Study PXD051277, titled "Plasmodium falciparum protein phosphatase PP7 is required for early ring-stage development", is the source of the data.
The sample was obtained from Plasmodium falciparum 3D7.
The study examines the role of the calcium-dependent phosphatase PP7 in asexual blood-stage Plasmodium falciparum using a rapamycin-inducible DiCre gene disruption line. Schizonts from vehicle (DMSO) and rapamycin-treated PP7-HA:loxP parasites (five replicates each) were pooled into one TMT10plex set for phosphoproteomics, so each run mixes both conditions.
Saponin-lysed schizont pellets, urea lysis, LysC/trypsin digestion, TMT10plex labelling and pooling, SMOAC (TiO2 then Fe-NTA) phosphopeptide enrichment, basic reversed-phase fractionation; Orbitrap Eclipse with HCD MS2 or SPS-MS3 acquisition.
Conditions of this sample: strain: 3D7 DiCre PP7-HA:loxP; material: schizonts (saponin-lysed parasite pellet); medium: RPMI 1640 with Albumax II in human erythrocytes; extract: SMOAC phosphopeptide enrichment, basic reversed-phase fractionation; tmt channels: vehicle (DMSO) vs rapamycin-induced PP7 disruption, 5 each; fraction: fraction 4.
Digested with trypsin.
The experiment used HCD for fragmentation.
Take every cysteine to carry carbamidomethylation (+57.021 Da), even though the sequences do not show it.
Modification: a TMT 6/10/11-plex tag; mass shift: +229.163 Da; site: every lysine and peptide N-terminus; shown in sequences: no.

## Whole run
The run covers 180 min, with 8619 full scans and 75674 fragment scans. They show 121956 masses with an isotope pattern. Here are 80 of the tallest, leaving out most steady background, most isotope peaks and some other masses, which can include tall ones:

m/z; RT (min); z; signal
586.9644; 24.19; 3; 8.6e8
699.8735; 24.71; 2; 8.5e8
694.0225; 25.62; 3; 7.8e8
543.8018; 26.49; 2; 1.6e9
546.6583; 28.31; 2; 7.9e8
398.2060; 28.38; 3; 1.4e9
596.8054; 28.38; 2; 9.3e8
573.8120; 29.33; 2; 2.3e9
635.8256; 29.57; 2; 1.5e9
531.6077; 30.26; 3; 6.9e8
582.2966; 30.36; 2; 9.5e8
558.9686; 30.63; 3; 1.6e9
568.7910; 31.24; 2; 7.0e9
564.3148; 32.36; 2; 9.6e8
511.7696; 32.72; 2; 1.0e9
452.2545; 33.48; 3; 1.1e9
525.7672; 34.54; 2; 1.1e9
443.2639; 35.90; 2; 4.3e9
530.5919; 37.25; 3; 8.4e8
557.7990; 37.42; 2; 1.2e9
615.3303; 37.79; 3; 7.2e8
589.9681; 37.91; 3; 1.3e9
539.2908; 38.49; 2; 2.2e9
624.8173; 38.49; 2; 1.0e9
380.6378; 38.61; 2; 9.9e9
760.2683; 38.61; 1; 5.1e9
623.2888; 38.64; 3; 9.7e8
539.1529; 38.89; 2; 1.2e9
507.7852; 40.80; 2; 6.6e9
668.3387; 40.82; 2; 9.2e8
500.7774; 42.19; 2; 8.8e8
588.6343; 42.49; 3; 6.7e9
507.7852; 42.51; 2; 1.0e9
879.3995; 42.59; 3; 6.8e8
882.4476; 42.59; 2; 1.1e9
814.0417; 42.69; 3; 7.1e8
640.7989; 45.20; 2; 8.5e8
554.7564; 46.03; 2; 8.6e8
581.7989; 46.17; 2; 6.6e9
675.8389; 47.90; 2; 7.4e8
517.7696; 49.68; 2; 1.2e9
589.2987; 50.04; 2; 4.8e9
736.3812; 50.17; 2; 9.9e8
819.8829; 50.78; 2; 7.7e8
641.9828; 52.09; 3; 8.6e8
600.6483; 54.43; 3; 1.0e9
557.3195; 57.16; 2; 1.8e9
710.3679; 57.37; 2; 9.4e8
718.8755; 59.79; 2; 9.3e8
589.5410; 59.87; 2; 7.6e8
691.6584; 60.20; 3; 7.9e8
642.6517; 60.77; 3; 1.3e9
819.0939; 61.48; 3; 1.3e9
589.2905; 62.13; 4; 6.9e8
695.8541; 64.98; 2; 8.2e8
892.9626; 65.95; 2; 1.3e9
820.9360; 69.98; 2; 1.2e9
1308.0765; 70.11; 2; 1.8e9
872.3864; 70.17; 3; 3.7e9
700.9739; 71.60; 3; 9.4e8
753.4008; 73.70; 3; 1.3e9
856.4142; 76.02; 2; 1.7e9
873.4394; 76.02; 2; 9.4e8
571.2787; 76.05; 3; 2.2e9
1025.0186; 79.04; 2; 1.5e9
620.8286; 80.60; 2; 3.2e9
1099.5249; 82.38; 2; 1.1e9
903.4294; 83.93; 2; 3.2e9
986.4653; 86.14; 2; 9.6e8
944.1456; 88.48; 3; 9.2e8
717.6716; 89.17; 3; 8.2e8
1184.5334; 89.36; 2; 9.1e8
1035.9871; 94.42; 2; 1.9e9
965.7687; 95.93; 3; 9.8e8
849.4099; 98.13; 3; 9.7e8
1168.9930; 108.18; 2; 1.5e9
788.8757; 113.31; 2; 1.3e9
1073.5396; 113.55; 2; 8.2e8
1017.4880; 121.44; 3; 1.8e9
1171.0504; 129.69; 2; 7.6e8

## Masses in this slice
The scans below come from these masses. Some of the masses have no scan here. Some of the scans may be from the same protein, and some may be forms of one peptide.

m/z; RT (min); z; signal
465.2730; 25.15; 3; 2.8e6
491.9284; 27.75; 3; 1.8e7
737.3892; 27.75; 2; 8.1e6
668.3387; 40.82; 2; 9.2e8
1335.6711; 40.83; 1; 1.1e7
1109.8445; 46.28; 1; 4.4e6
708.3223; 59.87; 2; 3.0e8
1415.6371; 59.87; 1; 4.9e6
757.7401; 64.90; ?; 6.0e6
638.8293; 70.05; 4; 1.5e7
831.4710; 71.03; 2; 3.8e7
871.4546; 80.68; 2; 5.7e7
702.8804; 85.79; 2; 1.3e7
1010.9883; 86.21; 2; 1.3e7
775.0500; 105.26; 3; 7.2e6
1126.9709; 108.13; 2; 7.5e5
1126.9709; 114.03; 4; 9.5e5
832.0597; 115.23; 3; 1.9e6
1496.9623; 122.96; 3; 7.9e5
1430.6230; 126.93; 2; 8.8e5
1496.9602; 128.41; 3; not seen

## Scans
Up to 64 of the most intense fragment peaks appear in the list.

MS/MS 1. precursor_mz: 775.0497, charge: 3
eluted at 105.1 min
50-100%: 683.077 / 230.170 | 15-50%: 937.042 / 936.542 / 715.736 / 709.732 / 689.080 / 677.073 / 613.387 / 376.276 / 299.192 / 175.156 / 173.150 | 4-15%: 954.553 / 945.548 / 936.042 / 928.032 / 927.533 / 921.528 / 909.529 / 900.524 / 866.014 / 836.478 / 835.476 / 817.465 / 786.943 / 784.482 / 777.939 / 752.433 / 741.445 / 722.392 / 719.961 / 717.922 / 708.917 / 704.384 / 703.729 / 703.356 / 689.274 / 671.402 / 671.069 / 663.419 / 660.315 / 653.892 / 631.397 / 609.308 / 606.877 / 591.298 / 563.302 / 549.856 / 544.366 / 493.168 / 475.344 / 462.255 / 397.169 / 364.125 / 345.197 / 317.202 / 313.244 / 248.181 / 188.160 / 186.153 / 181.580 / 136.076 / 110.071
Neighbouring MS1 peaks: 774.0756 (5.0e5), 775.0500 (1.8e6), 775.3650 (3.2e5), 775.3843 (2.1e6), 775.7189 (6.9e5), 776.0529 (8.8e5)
Leading candidate: S(+79.97)YELLNKQS(+79.97)S(+79.97)VK
Reliability: 0.80
Other candidates: none
Fragment ions: [(230.17, "whole tag"), (376.28, "y1"), (475.34, "y2"), (591.30, "b3-H3PO4"), (397.17, "b1"), (544.37, "y3-H3PO4"), (704.38, "b4-H3PO4"), (462.26, "b2-H3PO4"), (136.08, "Imm-Y"), (689.27, "b3"), (708.92, "b8-H3PO4^2+"), (817.47, "b5-H3PO4")]

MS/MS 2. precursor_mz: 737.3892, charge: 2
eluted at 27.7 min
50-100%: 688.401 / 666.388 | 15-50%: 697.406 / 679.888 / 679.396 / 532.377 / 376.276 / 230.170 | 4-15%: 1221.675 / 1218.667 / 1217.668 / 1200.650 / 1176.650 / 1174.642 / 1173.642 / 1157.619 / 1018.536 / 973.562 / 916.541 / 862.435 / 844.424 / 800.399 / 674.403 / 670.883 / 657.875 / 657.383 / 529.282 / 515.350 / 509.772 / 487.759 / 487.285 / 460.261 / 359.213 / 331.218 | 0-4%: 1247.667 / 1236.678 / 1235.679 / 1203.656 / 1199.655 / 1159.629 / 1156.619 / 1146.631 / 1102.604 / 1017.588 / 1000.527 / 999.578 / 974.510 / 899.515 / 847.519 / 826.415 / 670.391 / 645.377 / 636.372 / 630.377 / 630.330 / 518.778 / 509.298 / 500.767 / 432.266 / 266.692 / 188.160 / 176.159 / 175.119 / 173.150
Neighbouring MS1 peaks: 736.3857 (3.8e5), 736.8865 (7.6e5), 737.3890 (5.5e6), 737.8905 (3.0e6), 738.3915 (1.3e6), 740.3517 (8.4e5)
Leading candidate: ETS(+79.97)TVDRK
Reliability: 0.95
Other candidates: none
Fragment ions: [(688.40, "precursor-H3PO4^2+"), (230.17, "whole tag"), (532.38, "y2"), (376.28, "y1"), (359.21, "b1"), (844.42, "b6-H3PO4"), (515.35, "y2-NH3"), (331.22, "a1"), (916.54, "y6-H3PO4"), (460.26, "b2"), (529.28, "b3-H3PO4"), (847.52, "y5"), (1017.59, "y7-H3PO4"), (509.30, "y7-H3PO4^2+"), (630.38, "y3-NH3"), (1000.53, "b7-H3PO4"), (500.77, "b7-H3PO4^2+"), (432.27, "a2"), (630.33, "b4-H3PO4")]

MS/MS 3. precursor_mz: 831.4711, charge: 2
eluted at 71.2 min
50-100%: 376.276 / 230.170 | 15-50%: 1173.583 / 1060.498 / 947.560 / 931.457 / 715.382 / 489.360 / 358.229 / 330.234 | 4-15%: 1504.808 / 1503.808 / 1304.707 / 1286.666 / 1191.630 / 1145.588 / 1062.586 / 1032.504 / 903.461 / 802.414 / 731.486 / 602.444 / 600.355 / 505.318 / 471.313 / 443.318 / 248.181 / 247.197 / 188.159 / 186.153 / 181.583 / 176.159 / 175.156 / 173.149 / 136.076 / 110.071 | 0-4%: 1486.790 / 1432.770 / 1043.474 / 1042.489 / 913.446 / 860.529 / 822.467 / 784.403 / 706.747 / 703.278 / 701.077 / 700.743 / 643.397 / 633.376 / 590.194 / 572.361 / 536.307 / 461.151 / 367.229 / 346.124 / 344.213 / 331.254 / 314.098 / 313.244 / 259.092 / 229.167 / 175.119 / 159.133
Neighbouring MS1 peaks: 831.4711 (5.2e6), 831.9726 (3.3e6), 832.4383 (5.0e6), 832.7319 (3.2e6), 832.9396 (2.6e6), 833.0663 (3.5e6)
Leading candidate: QIEDSEEIIK
Reliability: 0.99
Other candidates: none
Fragment ions: [(230.17, "whole tag"), (376.28, "y1"), (358.23, "b1"), (1060.50, "b7"), (715.38, "b4"), (330.23, "a1"), (489.36, "y2"), (931.46, "b6"), (1173.58, "b8"), (947.56, "y6"), (471.31, "b2"), (600.36, "b3"), (602.44, "y3"), (1032.50, "a7"), (802.41, "b5"), (1286.67, "b9"), (731.49, "y4"), (443.32, "a2"), (1304.71, "y9"), (903.46, "a6"), (1062.59, "y7"), (1191.63, "y8"), (1145.59, "a8"), (346.12, "internal SEE"), (572.36, "a3"), (822.47, "precursor-H2O^2+"), (461.15, "internal EDSE"), (860.53, "y5"), (259.09, "internal EE"), (913.45, "b6-H2O"), (1043.47, "b7-NH3"), (1042.49, "b7-H2O"), (784.40, "b5-H2O")]

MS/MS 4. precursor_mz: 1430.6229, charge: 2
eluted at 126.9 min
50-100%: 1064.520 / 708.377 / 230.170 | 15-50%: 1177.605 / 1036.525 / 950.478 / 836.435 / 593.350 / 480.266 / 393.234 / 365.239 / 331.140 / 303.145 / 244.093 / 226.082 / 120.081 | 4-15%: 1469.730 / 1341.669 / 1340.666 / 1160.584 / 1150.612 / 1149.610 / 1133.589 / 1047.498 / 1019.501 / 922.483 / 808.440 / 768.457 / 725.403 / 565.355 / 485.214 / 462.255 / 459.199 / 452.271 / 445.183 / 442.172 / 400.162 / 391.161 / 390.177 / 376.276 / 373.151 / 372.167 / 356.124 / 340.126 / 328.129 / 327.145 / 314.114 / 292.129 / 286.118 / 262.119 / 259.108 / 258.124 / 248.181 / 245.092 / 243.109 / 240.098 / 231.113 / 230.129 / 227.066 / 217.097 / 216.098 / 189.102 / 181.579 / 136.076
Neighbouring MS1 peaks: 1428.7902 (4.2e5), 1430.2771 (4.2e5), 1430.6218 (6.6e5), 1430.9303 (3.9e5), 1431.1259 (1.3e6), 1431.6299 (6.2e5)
Leading candidate: YSLDQNNIYQQANS(+79.97)FNQFNEN
Reliability: 0.90
Other candidates: none
Fragment ions: [(708.38, "b4"), (230.17, "whole tag"), (1064.52, "b7"), (480.27, "b2"), (393.23, "b1"), (950.48, "b6"), (120.08, "Imm-F"), (836.44, "b5"), (244.09, "y2-H2O"), (593.35, "b3"), (365.24, "a1"), (1036.53, "a7"), (1177.61, "b8"), (565.36, "a3"), (136.08, "Imm-Y"), (243.11, "internal QN"), (452.27, "a2"), (373.15, "internal FNE-H2O"), (1150.61, "a8 13C"), (1149.61, "a8"), (262.12, "internal FN"), (808.44, "a5"), (1047.50, "b7-NH3"), (292.13, "internal YQ"), (922.48, "a6"), (1341.67, "b9 13C"), (390.18, "internal FNQ"), (1340.67, "b9"), (391.16, "internal FNE"), (462.26, "b2-H2O"), (1160.58, "b8-NH3")]

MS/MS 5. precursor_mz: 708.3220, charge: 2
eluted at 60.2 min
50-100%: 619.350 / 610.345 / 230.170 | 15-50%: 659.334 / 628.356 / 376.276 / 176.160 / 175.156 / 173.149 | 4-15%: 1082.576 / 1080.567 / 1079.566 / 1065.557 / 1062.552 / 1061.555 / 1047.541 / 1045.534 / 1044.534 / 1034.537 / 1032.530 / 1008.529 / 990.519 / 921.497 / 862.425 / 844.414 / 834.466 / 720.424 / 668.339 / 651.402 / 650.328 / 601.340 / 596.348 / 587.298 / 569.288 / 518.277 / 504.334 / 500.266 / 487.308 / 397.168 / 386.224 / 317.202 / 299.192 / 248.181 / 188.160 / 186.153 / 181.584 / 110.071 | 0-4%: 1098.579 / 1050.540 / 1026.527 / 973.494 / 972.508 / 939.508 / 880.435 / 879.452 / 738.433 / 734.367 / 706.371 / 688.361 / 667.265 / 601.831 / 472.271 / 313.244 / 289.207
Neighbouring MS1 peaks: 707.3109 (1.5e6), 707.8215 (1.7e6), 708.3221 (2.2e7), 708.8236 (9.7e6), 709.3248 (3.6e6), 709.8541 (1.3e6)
Leading candidate: S(+79.97)SNS(+79.97)FQK
Reliability: 0.95
Other candidates: none
Fragment ions: [(230.17, "whole tag"), (376.28, "y1"), (659.33, "precursor-H3PO4^2+"), (504.33, "y2"), (651.40, "y3"), (720.42, "y4-H3PO4"), (921.50, "y6-H3PO4"), (386.22, "b2-H3PO4"), (500.27, "b3-H3PO4"), (397.17, "b1"), (834.47, "y5-H3PO4"), (487.31, "y2-NH3"), (667.27, "b4-H3PO4")]

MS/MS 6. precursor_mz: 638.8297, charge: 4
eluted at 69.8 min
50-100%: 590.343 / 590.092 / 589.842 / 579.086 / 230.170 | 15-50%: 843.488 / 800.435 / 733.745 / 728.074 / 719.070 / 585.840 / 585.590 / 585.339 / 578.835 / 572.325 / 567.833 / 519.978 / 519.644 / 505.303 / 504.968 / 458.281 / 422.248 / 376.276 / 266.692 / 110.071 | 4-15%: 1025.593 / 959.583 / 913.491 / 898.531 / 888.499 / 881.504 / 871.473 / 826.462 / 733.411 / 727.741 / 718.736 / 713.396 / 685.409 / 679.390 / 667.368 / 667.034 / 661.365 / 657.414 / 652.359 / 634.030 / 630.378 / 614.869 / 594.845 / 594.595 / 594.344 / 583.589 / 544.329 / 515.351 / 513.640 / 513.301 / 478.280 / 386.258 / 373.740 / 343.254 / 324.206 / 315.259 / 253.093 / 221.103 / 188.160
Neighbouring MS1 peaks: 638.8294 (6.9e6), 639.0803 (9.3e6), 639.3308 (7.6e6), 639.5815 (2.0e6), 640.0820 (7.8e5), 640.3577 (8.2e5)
Leading candidate: LDNIDAKET(+79.97)S(+79.97)TVDRK
Reliability: 0.50
Other candidates: LDNIDAKETS(+79.97)T(+79.97)VDRK (0.35); LDNIDAKET(+79.97)ST(+79.97)VDRK (0.15)
Fragment ions (first sequence): [(230.17, "whole tag"), (800.44, "b5"), (266.69, "y2^2+"), (458.28, "b2"), (572.33, "b3"), (376.28, "y1"), (679.39, "b8^2+"), (630.38, "y3-NH3"), (343.25, "b1"), (373.74, "y4^2+"), (614.87, "b7^2+"), (315.26, "a1"), (685.41, "b4"), (515.35, "y2-NH3"), (324.21, "y3^2+"), (871.47, "b6"), (657.41, "a4"), (544.33, "a3")]

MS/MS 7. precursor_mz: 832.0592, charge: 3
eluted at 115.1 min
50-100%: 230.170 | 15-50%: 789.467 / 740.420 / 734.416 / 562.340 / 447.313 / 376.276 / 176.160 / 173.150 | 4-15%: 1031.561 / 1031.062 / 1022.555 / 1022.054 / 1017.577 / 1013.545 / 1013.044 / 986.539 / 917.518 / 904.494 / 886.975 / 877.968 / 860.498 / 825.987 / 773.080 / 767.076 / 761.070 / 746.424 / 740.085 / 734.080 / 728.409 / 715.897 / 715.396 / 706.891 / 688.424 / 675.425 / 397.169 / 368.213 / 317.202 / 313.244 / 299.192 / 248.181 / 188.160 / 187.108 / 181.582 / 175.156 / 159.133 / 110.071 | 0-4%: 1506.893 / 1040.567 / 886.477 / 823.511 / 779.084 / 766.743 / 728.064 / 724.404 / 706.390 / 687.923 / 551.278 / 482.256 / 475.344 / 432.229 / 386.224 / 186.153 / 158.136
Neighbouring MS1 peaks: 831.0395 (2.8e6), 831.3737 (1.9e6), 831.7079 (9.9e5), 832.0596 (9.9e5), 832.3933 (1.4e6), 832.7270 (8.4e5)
Leading candidate: S(+79.97)S(+79.97)NS(+79.97)FQKLDNIDAK
Reliability: 0.60
Other candidates: none
Fragment ions: [(230.17, "whole tag"), (447.31, "y2"), (376.28, "y1"), (562.34, "y3"), (789.47, "y5"), (904.49, "y6"), (1017.58, "y7"), (675.43, "y4"), (397.17, "b1"), (886.48, "y6-H2O"), (687.92, "y8^2+")]

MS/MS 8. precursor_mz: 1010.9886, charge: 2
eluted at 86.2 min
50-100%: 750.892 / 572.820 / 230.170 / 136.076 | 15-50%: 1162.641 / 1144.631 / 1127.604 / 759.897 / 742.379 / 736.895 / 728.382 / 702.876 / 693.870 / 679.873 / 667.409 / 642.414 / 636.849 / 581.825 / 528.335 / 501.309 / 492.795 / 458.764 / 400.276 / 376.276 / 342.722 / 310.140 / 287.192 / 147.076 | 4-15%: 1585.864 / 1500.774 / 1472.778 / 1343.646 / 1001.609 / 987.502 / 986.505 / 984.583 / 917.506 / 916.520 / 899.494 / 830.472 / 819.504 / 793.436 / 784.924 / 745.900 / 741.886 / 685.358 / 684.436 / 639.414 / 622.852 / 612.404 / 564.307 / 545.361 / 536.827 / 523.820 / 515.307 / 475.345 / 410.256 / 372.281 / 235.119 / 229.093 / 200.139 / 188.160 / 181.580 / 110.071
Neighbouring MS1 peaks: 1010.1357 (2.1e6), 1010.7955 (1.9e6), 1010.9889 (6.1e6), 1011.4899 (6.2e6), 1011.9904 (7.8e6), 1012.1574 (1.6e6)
Leading candidate: GLQRYS(+79.97)LDQNNIYQ
Reliability: 0.99
Other candidates: none
Fragment ions: [(572.82, "b8-H3PO4^2+"), (750.89, "b11-H3PO4^2+"), (230.17, "whole tag"), (136.08, "Imm-Y"), (693.87, "b10-H3PO4^2+"), (1144.63, "b8-H3PO4"), (147.08, "y1"), (667.41, "b4-NH3"), (528.34, "b3"), (400.28, "b2"), (287.19, "b1"), (636.85, "b9-H3PO4^2+"), (310.14, "y2"), (372.28, "a2"), (916.52, "b6-H3PO4"), (830.47, "b5-NH3"), (684.44, "b4"), (1500.77, "b11-H3PO4"), (229.09, "internal NN"), (515.31, "b7-H3PO4^2+")]

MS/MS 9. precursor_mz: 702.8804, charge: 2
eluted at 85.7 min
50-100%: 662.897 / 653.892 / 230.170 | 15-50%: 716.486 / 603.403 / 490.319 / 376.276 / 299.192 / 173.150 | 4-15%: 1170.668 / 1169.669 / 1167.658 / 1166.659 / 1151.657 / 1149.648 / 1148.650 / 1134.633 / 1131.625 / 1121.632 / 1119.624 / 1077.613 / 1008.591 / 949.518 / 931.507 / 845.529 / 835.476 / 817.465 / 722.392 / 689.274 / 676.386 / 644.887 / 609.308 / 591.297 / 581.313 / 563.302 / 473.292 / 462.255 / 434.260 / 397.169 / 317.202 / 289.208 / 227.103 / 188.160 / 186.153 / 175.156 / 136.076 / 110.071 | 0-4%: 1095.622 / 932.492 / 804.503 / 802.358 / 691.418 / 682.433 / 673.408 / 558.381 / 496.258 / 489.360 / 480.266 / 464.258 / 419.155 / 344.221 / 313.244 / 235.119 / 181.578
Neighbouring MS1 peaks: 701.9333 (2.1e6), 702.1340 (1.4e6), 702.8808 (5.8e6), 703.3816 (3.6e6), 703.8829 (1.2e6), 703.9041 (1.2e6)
Leading candidate: S(+79.97)YELLNK
Reliability: 0.99
Other candidates: none
Fragment ions: [(230.17, "whole tag"), (653.89, "precursor-H3PO4^2+"), (376.28, "y1"), (490.32, "y2"), (603.40, "y3"), (716.49, "y4"), (591.30, "b3-H3PO4"), (1008.59, "y6"), (397.17, "b1"), (462.26, "b2-H3PO4"), (845.53, "y5"), (817.47, "b5-H3PO4"), (473.29, "y2-NH3"), (689.27, "b3"), (931.51, "b6-H3PO4"), (136.08, "Imm-Y"), (802.36, "b4")]

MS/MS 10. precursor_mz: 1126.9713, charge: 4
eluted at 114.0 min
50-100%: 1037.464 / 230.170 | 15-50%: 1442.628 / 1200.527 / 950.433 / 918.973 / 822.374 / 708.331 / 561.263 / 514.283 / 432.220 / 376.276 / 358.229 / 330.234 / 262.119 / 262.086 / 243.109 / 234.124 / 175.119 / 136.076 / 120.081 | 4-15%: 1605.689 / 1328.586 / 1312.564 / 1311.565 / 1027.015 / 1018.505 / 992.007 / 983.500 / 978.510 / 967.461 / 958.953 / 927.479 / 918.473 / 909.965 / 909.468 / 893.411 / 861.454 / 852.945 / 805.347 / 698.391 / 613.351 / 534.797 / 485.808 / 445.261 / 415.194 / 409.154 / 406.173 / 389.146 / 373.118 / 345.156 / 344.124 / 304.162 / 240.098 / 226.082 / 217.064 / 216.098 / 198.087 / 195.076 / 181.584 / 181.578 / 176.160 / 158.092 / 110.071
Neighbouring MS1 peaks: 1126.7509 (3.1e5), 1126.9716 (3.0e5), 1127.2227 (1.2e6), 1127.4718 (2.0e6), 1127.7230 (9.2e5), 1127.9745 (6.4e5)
Leading candidate: QSS(+79.97)VKS(+79.97)QNNAS(+79.97)GENFSQM(+15.99)NFYNQYSGANFEQER
Reliability: 0.35
Other candidates: QSS(+79.97)VKSQNNAS(+79.97)GENFS(+79.97)QM(+15.99)NFYNQYSGANFEQER (0.30); QSS(+79.97)VKS(+79.97)QNNASGENFS(+79.97)QM(+15.99)NFYNQYSGANFEQER (0.25)
Fragment ions (first sequence): [(230.17, "whole tag"), (1037.46, "y9"), (136.08, "Imm-Y"), (175.12, "y1"), (120.08, "Imm-F"), (950.43, "y8"), (358.23, "b1"), (1200.53, "y10"), (432.22, "y3"), (514.28, "b3-H3PO4"), (822.37, "y6"), (234.12, "internal NF-CO"), (330.23, "a1"), (1442.63, "y12"), (708.33, "y5"), (262.12, "internal NF"), (262.09, "internal M(+15.99)N"), (561.26, "y4"), (243.11, "internal QN"), (445.26, "b2"), (613.35, "b4-H3PO4"), (893.41, "y7"), (198.09, "internal SQ-H2O"), (1328.59, "y11"), (158.09, "y1-NH3"), (1605.69, "y13"), (304.16, "y2"), (1312.56, "y11-NH3 13C"), (216.10, "internal SQ"), (415.19, "y3-NH3"), (1311.57, "y11-NH3"), (805.35, "y6-NH3"), (409.15, "internal M(+15.99)NF"), (534.80, "b5^2+"), (485.81, "b5-H3PO4^2+"), (406.17, "internal YNQ")]

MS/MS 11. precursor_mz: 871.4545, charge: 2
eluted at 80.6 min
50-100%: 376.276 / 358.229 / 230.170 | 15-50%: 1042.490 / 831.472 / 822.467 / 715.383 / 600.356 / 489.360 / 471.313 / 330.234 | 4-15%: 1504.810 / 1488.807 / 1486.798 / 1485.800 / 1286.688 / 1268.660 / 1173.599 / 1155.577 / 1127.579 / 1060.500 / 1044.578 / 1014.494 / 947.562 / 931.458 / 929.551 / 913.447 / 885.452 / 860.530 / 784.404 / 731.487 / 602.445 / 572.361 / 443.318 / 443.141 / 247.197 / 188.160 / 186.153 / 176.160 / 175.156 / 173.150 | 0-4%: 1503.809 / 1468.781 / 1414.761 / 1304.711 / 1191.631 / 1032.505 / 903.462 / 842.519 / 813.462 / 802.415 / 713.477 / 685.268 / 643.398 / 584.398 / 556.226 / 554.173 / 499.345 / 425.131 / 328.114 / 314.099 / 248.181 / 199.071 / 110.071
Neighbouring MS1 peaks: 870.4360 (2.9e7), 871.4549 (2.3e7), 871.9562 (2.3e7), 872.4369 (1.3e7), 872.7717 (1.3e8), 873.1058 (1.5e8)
Against scan 3, this peptide measures about 79.97 Da heavier. Shared peaks include scan 3's b2, b3, b4, y1, y2, y3, y4 and y5.
Leading candidate: QIEDS(+79.97)EEIIK
Reliability: 0.99
Other candidates: none
Fragment ions: [(230.17, "whole tag"), (358.23, "b1"), (376.28, "y1"), (330.23, "a1"), (489.36, "y2"), (715.38, "b4"), (822.47, "precursor-H3PO4^2+"), (1042.49, "b7-H3PO4"), (471.31, "b2"), (600.36, "b3"), (602.45, "y3"), (1155.58, "b8-H3PO4"), (443.32, "a2"), (913.45, "b6-H3PO4"), (784.40, "b5-H3PO4"), (929.55, "y6-H3PO4"), (731.49, "y4"), (1044.58, "y7-H3PO4"), (1268.66, "b9-H3PO4"), (860.53, "y5"), (572.36, "a3"), (713.48, "y4-H2O"), (842.52, "y5-H2O")]

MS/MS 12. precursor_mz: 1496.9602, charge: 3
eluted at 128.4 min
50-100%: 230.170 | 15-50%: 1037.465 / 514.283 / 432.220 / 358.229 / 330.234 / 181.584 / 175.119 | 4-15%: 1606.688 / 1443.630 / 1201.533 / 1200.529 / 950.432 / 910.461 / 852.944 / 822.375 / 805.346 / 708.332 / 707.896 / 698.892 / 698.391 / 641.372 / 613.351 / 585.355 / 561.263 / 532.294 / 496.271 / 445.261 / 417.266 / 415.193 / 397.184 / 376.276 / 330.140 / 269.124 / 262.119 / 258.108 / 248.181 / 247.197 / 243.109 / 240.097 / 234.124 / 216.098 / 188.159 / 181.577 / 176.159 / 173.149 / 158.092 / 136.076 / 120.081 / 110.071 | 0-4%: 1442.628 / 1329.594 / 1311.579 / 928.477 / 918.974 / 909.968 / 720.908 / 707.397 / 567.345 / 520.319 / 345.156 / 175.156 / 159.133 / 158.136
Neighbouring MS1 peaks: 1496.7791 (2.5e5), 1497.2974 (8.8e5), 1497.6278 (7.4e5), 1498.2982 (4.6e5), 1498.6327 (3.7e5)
Leading candidate: QSSVKS(+79.97)QNNAS(+79.97)GENFS(+79.97)QMNFYNQYSGANFEQER
Reliability: 0.20
Other candidates: QSSVKS(+79.97)QNNASGENFS(+79.97)QMNFY(+79.97)NQYSGANFEQER (0.15); QSSVKS(+79.97)QNNAS(+79.97)GENFSQMNFY(+79.97)NQYSGANFEQER (0.15); QSS(+79.97)VKSQNNAS(+79.97)GENFS(+79.97)QMNFYNQYSGANFEQER (0.10)
Fragment ions (first sequence): [(230.17, "whole tag"), (358.23, "b1"), (175.12, "y1"), (330.23, "a1"), (514.28, "b3-H2O"), (432.22, "y3"), (1037.47, "y9"), (950.43, "y8"), (136.08, "Imm-Y"), (120.08, "Imm-F"), (445.26, "b2"), (262.12, "internal NF"), (158.09, "y1-NH3"), (243.11, "internal QN"), (234.12, "internal NF-CO"), (708.33, "y5"), (1201.53, "y10 13C"), (1200.53, "y10"), (561.26, "y4"), (613.35, "b4-H2O"), (417.27, "a2"), (822.38, "y6"), (532.29, "b3"), (216.10, "internal SGA"), (1443.63, "y12 13C"), (805.35, "y6-NH3"), (240.10, "internal EQ-H2O"), (258.11, "internal EQ"), (707.90, "b9-H3PO4^2+ 13C"), (330.14, "internal SGAN"), (415.19, "y3-NH3"), (707.40, "b9-H3PO4^2+"), (1442.63, "y12")]

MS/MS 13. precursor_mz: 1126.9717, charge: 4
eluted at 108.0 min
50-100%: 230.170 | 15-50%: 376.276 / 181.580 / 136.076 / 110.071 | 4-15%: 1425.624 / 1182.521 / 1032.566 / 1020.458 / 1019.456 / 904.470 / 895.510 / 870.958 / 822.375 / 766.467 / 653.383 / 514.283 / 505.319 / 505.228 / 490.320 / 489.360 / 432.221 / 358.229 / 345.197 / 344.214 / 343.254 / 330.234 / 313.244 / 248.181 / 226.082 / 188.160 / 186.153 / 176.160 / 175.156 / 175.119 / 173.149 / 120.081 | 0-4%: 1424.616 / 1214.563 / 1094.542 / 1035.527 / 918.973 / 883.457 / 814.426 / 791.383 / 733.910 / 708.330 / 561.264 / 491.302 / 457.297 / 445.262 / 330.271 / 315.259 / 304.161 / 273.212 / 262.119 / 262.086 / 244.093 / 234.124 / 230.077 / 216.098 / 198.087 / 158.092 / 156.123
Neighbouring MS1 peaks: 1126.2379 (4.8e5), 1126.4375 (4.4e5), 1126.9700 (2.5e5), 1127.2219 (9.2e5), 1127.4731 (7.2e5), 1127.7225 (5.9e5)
Leading candidate: QSS(+79.97)VKSQNNAS(+79.97)GENFSQM(+15.99)NFYNQYS(+79.97)GANFEQER
Reliability: 0.20
Other candidates: QSS(+79.97)VKS(+79.97)QNNASGENFSQM(+15.99)NFYNQYS(+79.97)GANFEQER (0.15); QSS(+79.97)VKSQNNASGENFS(+79.97)QM(+15.99)NFYNQYS(+79.97)GANFEQER (0.15); QSS(+79.97)VKSQNNASGENFSQM(+15.99)NFY(+79.97)NQYS(+79.97)GANFEQER (0.05)
Fragment ions (first sequence): [(230.17, "whole tag"), (136.08, "Imm-Y"), (120.08, "Imm-F"), (175.12, "y1"), (358.23, "b1"), (514.28, "b3-H3PO4"), (432.22, "y3"), (1182.52, "y10-H3PO4"), (330.23, "a1"), (822.38, "y6"), (1425.62, "y12-H3PO4 13C"), (1019.46, "y9-H3PO4"), (445.26, "b2"), (158.09, "y1-NH3"), (1424.62, "y12-H3PO4"), (561.26, "y4"), (304.16, "y2"), (708.33, "y5")]

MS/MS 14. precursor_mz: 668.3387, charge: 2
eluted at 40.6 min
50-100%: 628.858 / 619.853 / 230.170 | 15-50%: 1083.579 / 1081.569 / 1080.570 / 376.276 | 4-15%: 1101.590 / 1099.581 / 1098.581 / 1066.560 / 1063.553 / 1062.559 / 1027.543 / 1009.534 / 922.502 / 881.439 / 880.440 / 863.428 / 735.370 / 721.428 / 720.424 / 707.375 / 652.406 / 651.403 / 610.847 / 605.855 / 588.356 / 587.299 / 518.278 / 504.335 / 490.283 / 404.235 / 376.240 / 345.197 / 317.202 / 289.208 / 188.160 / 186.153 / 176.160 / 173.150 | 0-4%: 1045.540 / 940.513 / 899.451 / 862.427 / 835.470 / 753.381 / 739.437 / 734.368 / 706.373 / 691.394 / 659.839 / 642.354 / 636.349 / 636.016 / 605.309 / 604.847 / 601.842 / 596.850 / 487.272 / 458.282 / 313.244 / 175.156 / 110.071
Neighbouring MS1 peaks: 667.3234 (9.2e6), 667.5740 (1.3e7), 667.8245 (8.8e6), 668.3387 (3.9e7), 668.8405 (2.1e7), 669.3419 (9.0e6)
Against scan 5, the neutral mass is about 79.97 Da lighter. Recurring here: scan 5's y1, y2 and y3. Shifted by that mass: that scan's b1 to 317.20.
Leading candidate: SSNS(+79.97)FQK
Reliability: 0.99
Other candidates: none
Fragment ions: [(230.17, "whole tag"), (376.28, "y1"), (317.20, "b1"), (518.28, "b3"), (587.30, "b4-H3PO4"), (504.34, "y2"), (404.24, "b2"), (289.21, "a1"), (651.40, "y3"), (720.42, "y4-H3PO4"), (490.28, "a3"), (376.24, "a2"), (734.37, "b5-H3PO4"), (862.43, "b6-H3PO4")]

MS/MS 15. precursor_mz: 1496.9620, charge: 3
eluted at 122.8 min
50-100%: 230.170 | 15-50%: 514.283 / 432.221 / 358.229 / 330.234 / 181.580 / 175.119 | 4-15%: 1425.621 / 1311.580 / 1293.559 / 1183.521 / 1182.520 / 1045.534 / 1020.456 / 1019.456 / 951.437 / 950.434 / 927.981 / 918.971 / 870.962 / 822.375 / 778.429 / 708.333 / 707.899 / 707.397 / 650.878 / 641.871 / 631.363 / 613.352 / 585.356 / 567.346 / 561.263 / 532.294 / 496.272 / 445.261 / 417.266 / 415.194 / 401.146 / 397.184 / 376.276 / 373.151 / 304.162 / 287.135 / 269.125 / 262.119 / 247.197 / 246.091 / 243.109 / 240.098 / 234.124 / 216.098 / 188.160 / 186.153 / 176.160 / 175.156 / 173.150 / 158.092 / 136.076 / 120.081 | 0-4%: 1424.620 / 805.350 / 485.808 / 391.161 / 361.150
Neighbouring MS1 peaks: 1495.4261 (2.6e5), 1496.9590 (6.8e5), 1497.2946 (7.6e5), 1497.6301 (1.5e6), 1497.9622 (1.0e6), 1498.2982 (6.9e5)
Leading candidate: QSSVKS(+79.97)QNNASGENFS(+79.97)QMNFYNQYS(+79.97)GANFEQER
Reliability: 0.25
Other candidates: QSSVKS(+79.97)QNNAS(+79.97)GENFSQMNFYNQYS(+79.97)GANFEQER (0.20); QSSVKS(+79.97)QNNASGENFSQMNFY(+79.97)NQYS(+79.97)GANFEQER (0.15); QSS(+79.97)VKSQNNASGENFS(+79.97)QMNFYNQYS(+79.97)GANFEQER (0.10)
Fragment ions (first sequence): [(230.17, "whole tag"), (358.23, "b1"), (330.23, "a1"), (175.12, "y1"), (514.28, "b3-H2O"), (432.22, "y3"), (445.26, "b2"), (951.44, "y8 13C"), (234.12, "internal NF-CO"), (1183.52, "y10-H3PO4 13C"), (950.43, "y8"), (136.08, "Imm-Y"), (120.08, "Imm-F"), (262.12, "internal NF"), (158.09, "y1-NH3"), (1182.52, "y10-H3PO4"), (708.33, "y5"), (822.38, "y6"), (304.16, "y2"), (1425.62, "y12-H3PO4 13C"), (613.35, "b4-H2O"), (561.26, "y4"), (417.27, "a2"), (707.90, "b9-H3PO4^2+ 13C"), (532.29, "b3"), (246.09, "internal MN"), (216.10, "internal ASG"), (1019.46, "y9-H3PO4"), (243.11, "internal QN"), (415.19, "y3-NH3"), (631.36, "b4"), (707.40, "b9-H3PO4^2+"), (287.14, "y2-NH3"), (373.15, "internal ENF-H2O"), (1424.62, "y12-H3PO4"), (391.16, "internal ENF"), (485.81, "b5-H2O^2+"), (805.35, "y6-NH3")]

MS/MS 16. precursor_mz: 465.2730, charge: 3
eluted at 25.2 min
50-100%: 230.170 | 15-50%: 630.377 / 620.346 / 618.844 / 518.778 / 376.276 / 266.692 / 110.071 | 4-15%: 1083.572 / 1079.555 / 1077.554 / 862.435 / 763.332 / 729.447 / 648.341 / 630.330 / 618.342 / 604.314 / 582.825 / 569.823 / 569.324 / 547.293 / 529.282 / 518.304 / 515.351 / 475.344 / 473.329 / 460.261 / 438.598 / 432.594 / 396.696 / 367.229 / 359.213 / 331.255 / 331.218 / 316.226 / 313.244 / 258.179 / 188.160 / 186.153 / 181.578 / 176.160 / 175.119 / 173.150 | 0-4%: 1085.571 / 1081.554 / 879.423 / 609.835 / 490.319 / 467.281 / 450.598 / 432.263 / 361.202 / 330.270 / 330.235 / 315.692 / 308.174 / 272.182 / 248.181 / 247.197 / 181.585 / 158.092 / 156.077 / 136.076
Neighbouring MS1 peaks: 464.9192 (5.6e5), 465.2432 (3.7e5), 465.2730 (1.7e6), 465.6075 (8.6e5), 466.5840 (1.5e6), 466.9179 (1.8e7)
Relative to scan 2, the neutral mass is about 79.97 Da lighter. Recurring here: scan 2's b1, b2 and y1.
Leading candidate: ETSTVDRK
Reliability: 0.99
Other candidates: none
Fragment ions: [(230.17, "whole tag"), (376.28, "y1"), (630.38, "y3-NH3"), (266.69, "y2^2+"), (620.35, "a4"), (648.34, "b4"), (547.29, "b3"), (359.21, "b1"), (460.26, "b2"), (862.44, "b6"), (331.22, "a1"), (515.35, "y2-NH3"), (518.30, "y7^2+"), (630.33, "b4-H2O"), (529.28, "b3-H2O"), (258.18, "y2-NH3^2+"), (729.45, "y4-NH3"), (315.69, "y3-NH3^2+"), (432.26, "a2")]

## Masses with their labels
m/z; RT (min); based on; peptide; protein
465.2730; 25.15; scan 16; ETSTVDRK; Inner membrane complex protein 1c, putative (Q8IK01)
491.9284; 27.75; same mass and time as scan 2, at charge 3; ETS(+79.97)TVDRK; Inner membrane complex protein 1c, putative (Q8IK01)
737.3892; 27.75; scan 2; ETS(+79.97)TVDRK; Inner membrane complex protein 1c, putative (Q8IK01)
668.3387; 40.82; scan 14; SSNS(+79.97)FQK; Inner membrane complex protein 1c, putative (Q8IK01)
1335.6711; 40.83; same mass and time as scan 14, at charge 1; SSNS(+79.97)FQK; Inner membrane complex protein 1c, putative (Q8IK01)
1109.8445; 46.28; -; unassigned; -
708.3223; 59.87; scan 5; S(+79.97)SNS(+79.97)FQK; Inner membrane complex protein 1c, putative (Q8IK01)
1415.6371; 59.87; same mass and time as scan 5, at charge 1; S(+79.97)SNS(+79.97)FQK; Inner membrane complex protein 1c, putative (Q8IK01)
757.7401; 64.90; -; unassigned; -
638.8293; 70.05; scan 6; LDNIDAKET(+79.97)S(+79.97)TVDRK (site uncertain); Inner membrane complex protein 1c, putative (Q8IK01)
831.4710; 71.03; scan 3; QIEDSEEIIK; Inner membrane complex protein 1c, putative (Q8IK01)
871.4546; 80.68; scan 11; QIEDS(+79.97)EEIIK; Inner membrane complex protein 1c, putative (Q8IK01)
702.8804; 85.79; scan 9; S(+79.97)YELLNK; Inner membrane complex protein 1c, putative (Q8IK01)
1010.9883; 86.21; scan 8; GLQRYS(+79.97)LDQNNIYQ; Inner membrane complex protein 1c, putative (Q8IK01)
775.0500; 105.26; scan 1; S(+79.97)YELLNKQS(+79.97)S(+79.97)VK (uncertain); Inner membrane complex protein 1c, putative (Q8IK01), if the peptide is right
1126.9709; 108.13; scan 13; QSS(+79.97)VKSQNNAS(+79.97)GENFSQM(+15.99)NFYNQYS(+79.97)GANFEQER (only a guess); Inner membrane complex protein 1c, putative (Q8IK01), if the peptide is right
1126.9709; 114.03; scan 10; QSS(+79.97)VKS(+79.97)QNNAS(+79.97)GENFSQM(+15.99)NFYNQYSGANFEQER (site uncertain); Inner membrane complex protein 1c, putative (Q8IK01)
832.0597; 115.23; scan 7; S(+79.97)S(+79.97)NS(+79.97)FQKLDNIDAK (uncertain); Inner membrane complex protein 1c, putative (Q8IK01), if the peptide is right
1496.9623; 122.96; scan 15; QSSVKS(+79.97)QNNASGENFS(+79.97)QMNFYNQYS(+79.97)GANFEQER (only a guess); Inner membrane complex protein 1c, putative (Q8IK01), if the peptide is right
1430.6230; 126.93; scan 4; YSLDQNNIYQQANS(+79.97)FNQFNEN; Inner membrane complex protein 1c, putative (Q8IK01)
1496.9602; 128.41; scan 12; QSSVKS(+79.97)QNNAS(+79.97)GENFS(+79.97)QMNFYNQYSGANFEQER (only a guess); Inner membrane complex protein 1c, putative (Q8IK01), if the peptide is right

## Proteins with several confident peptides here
- Scans 2, 3, 4, 5, 6, 8, 9, 10, 11, 14 and 16: 8 peptides of Inner membrane complex protein 1c, putative (PF3D7_1003600, Q8IK01). These scans cover residues 7-28, 142-151, 174-198 and 208-247 of its 281 residues. Scans 1, 7, 12, 13 and 15 may belong here too.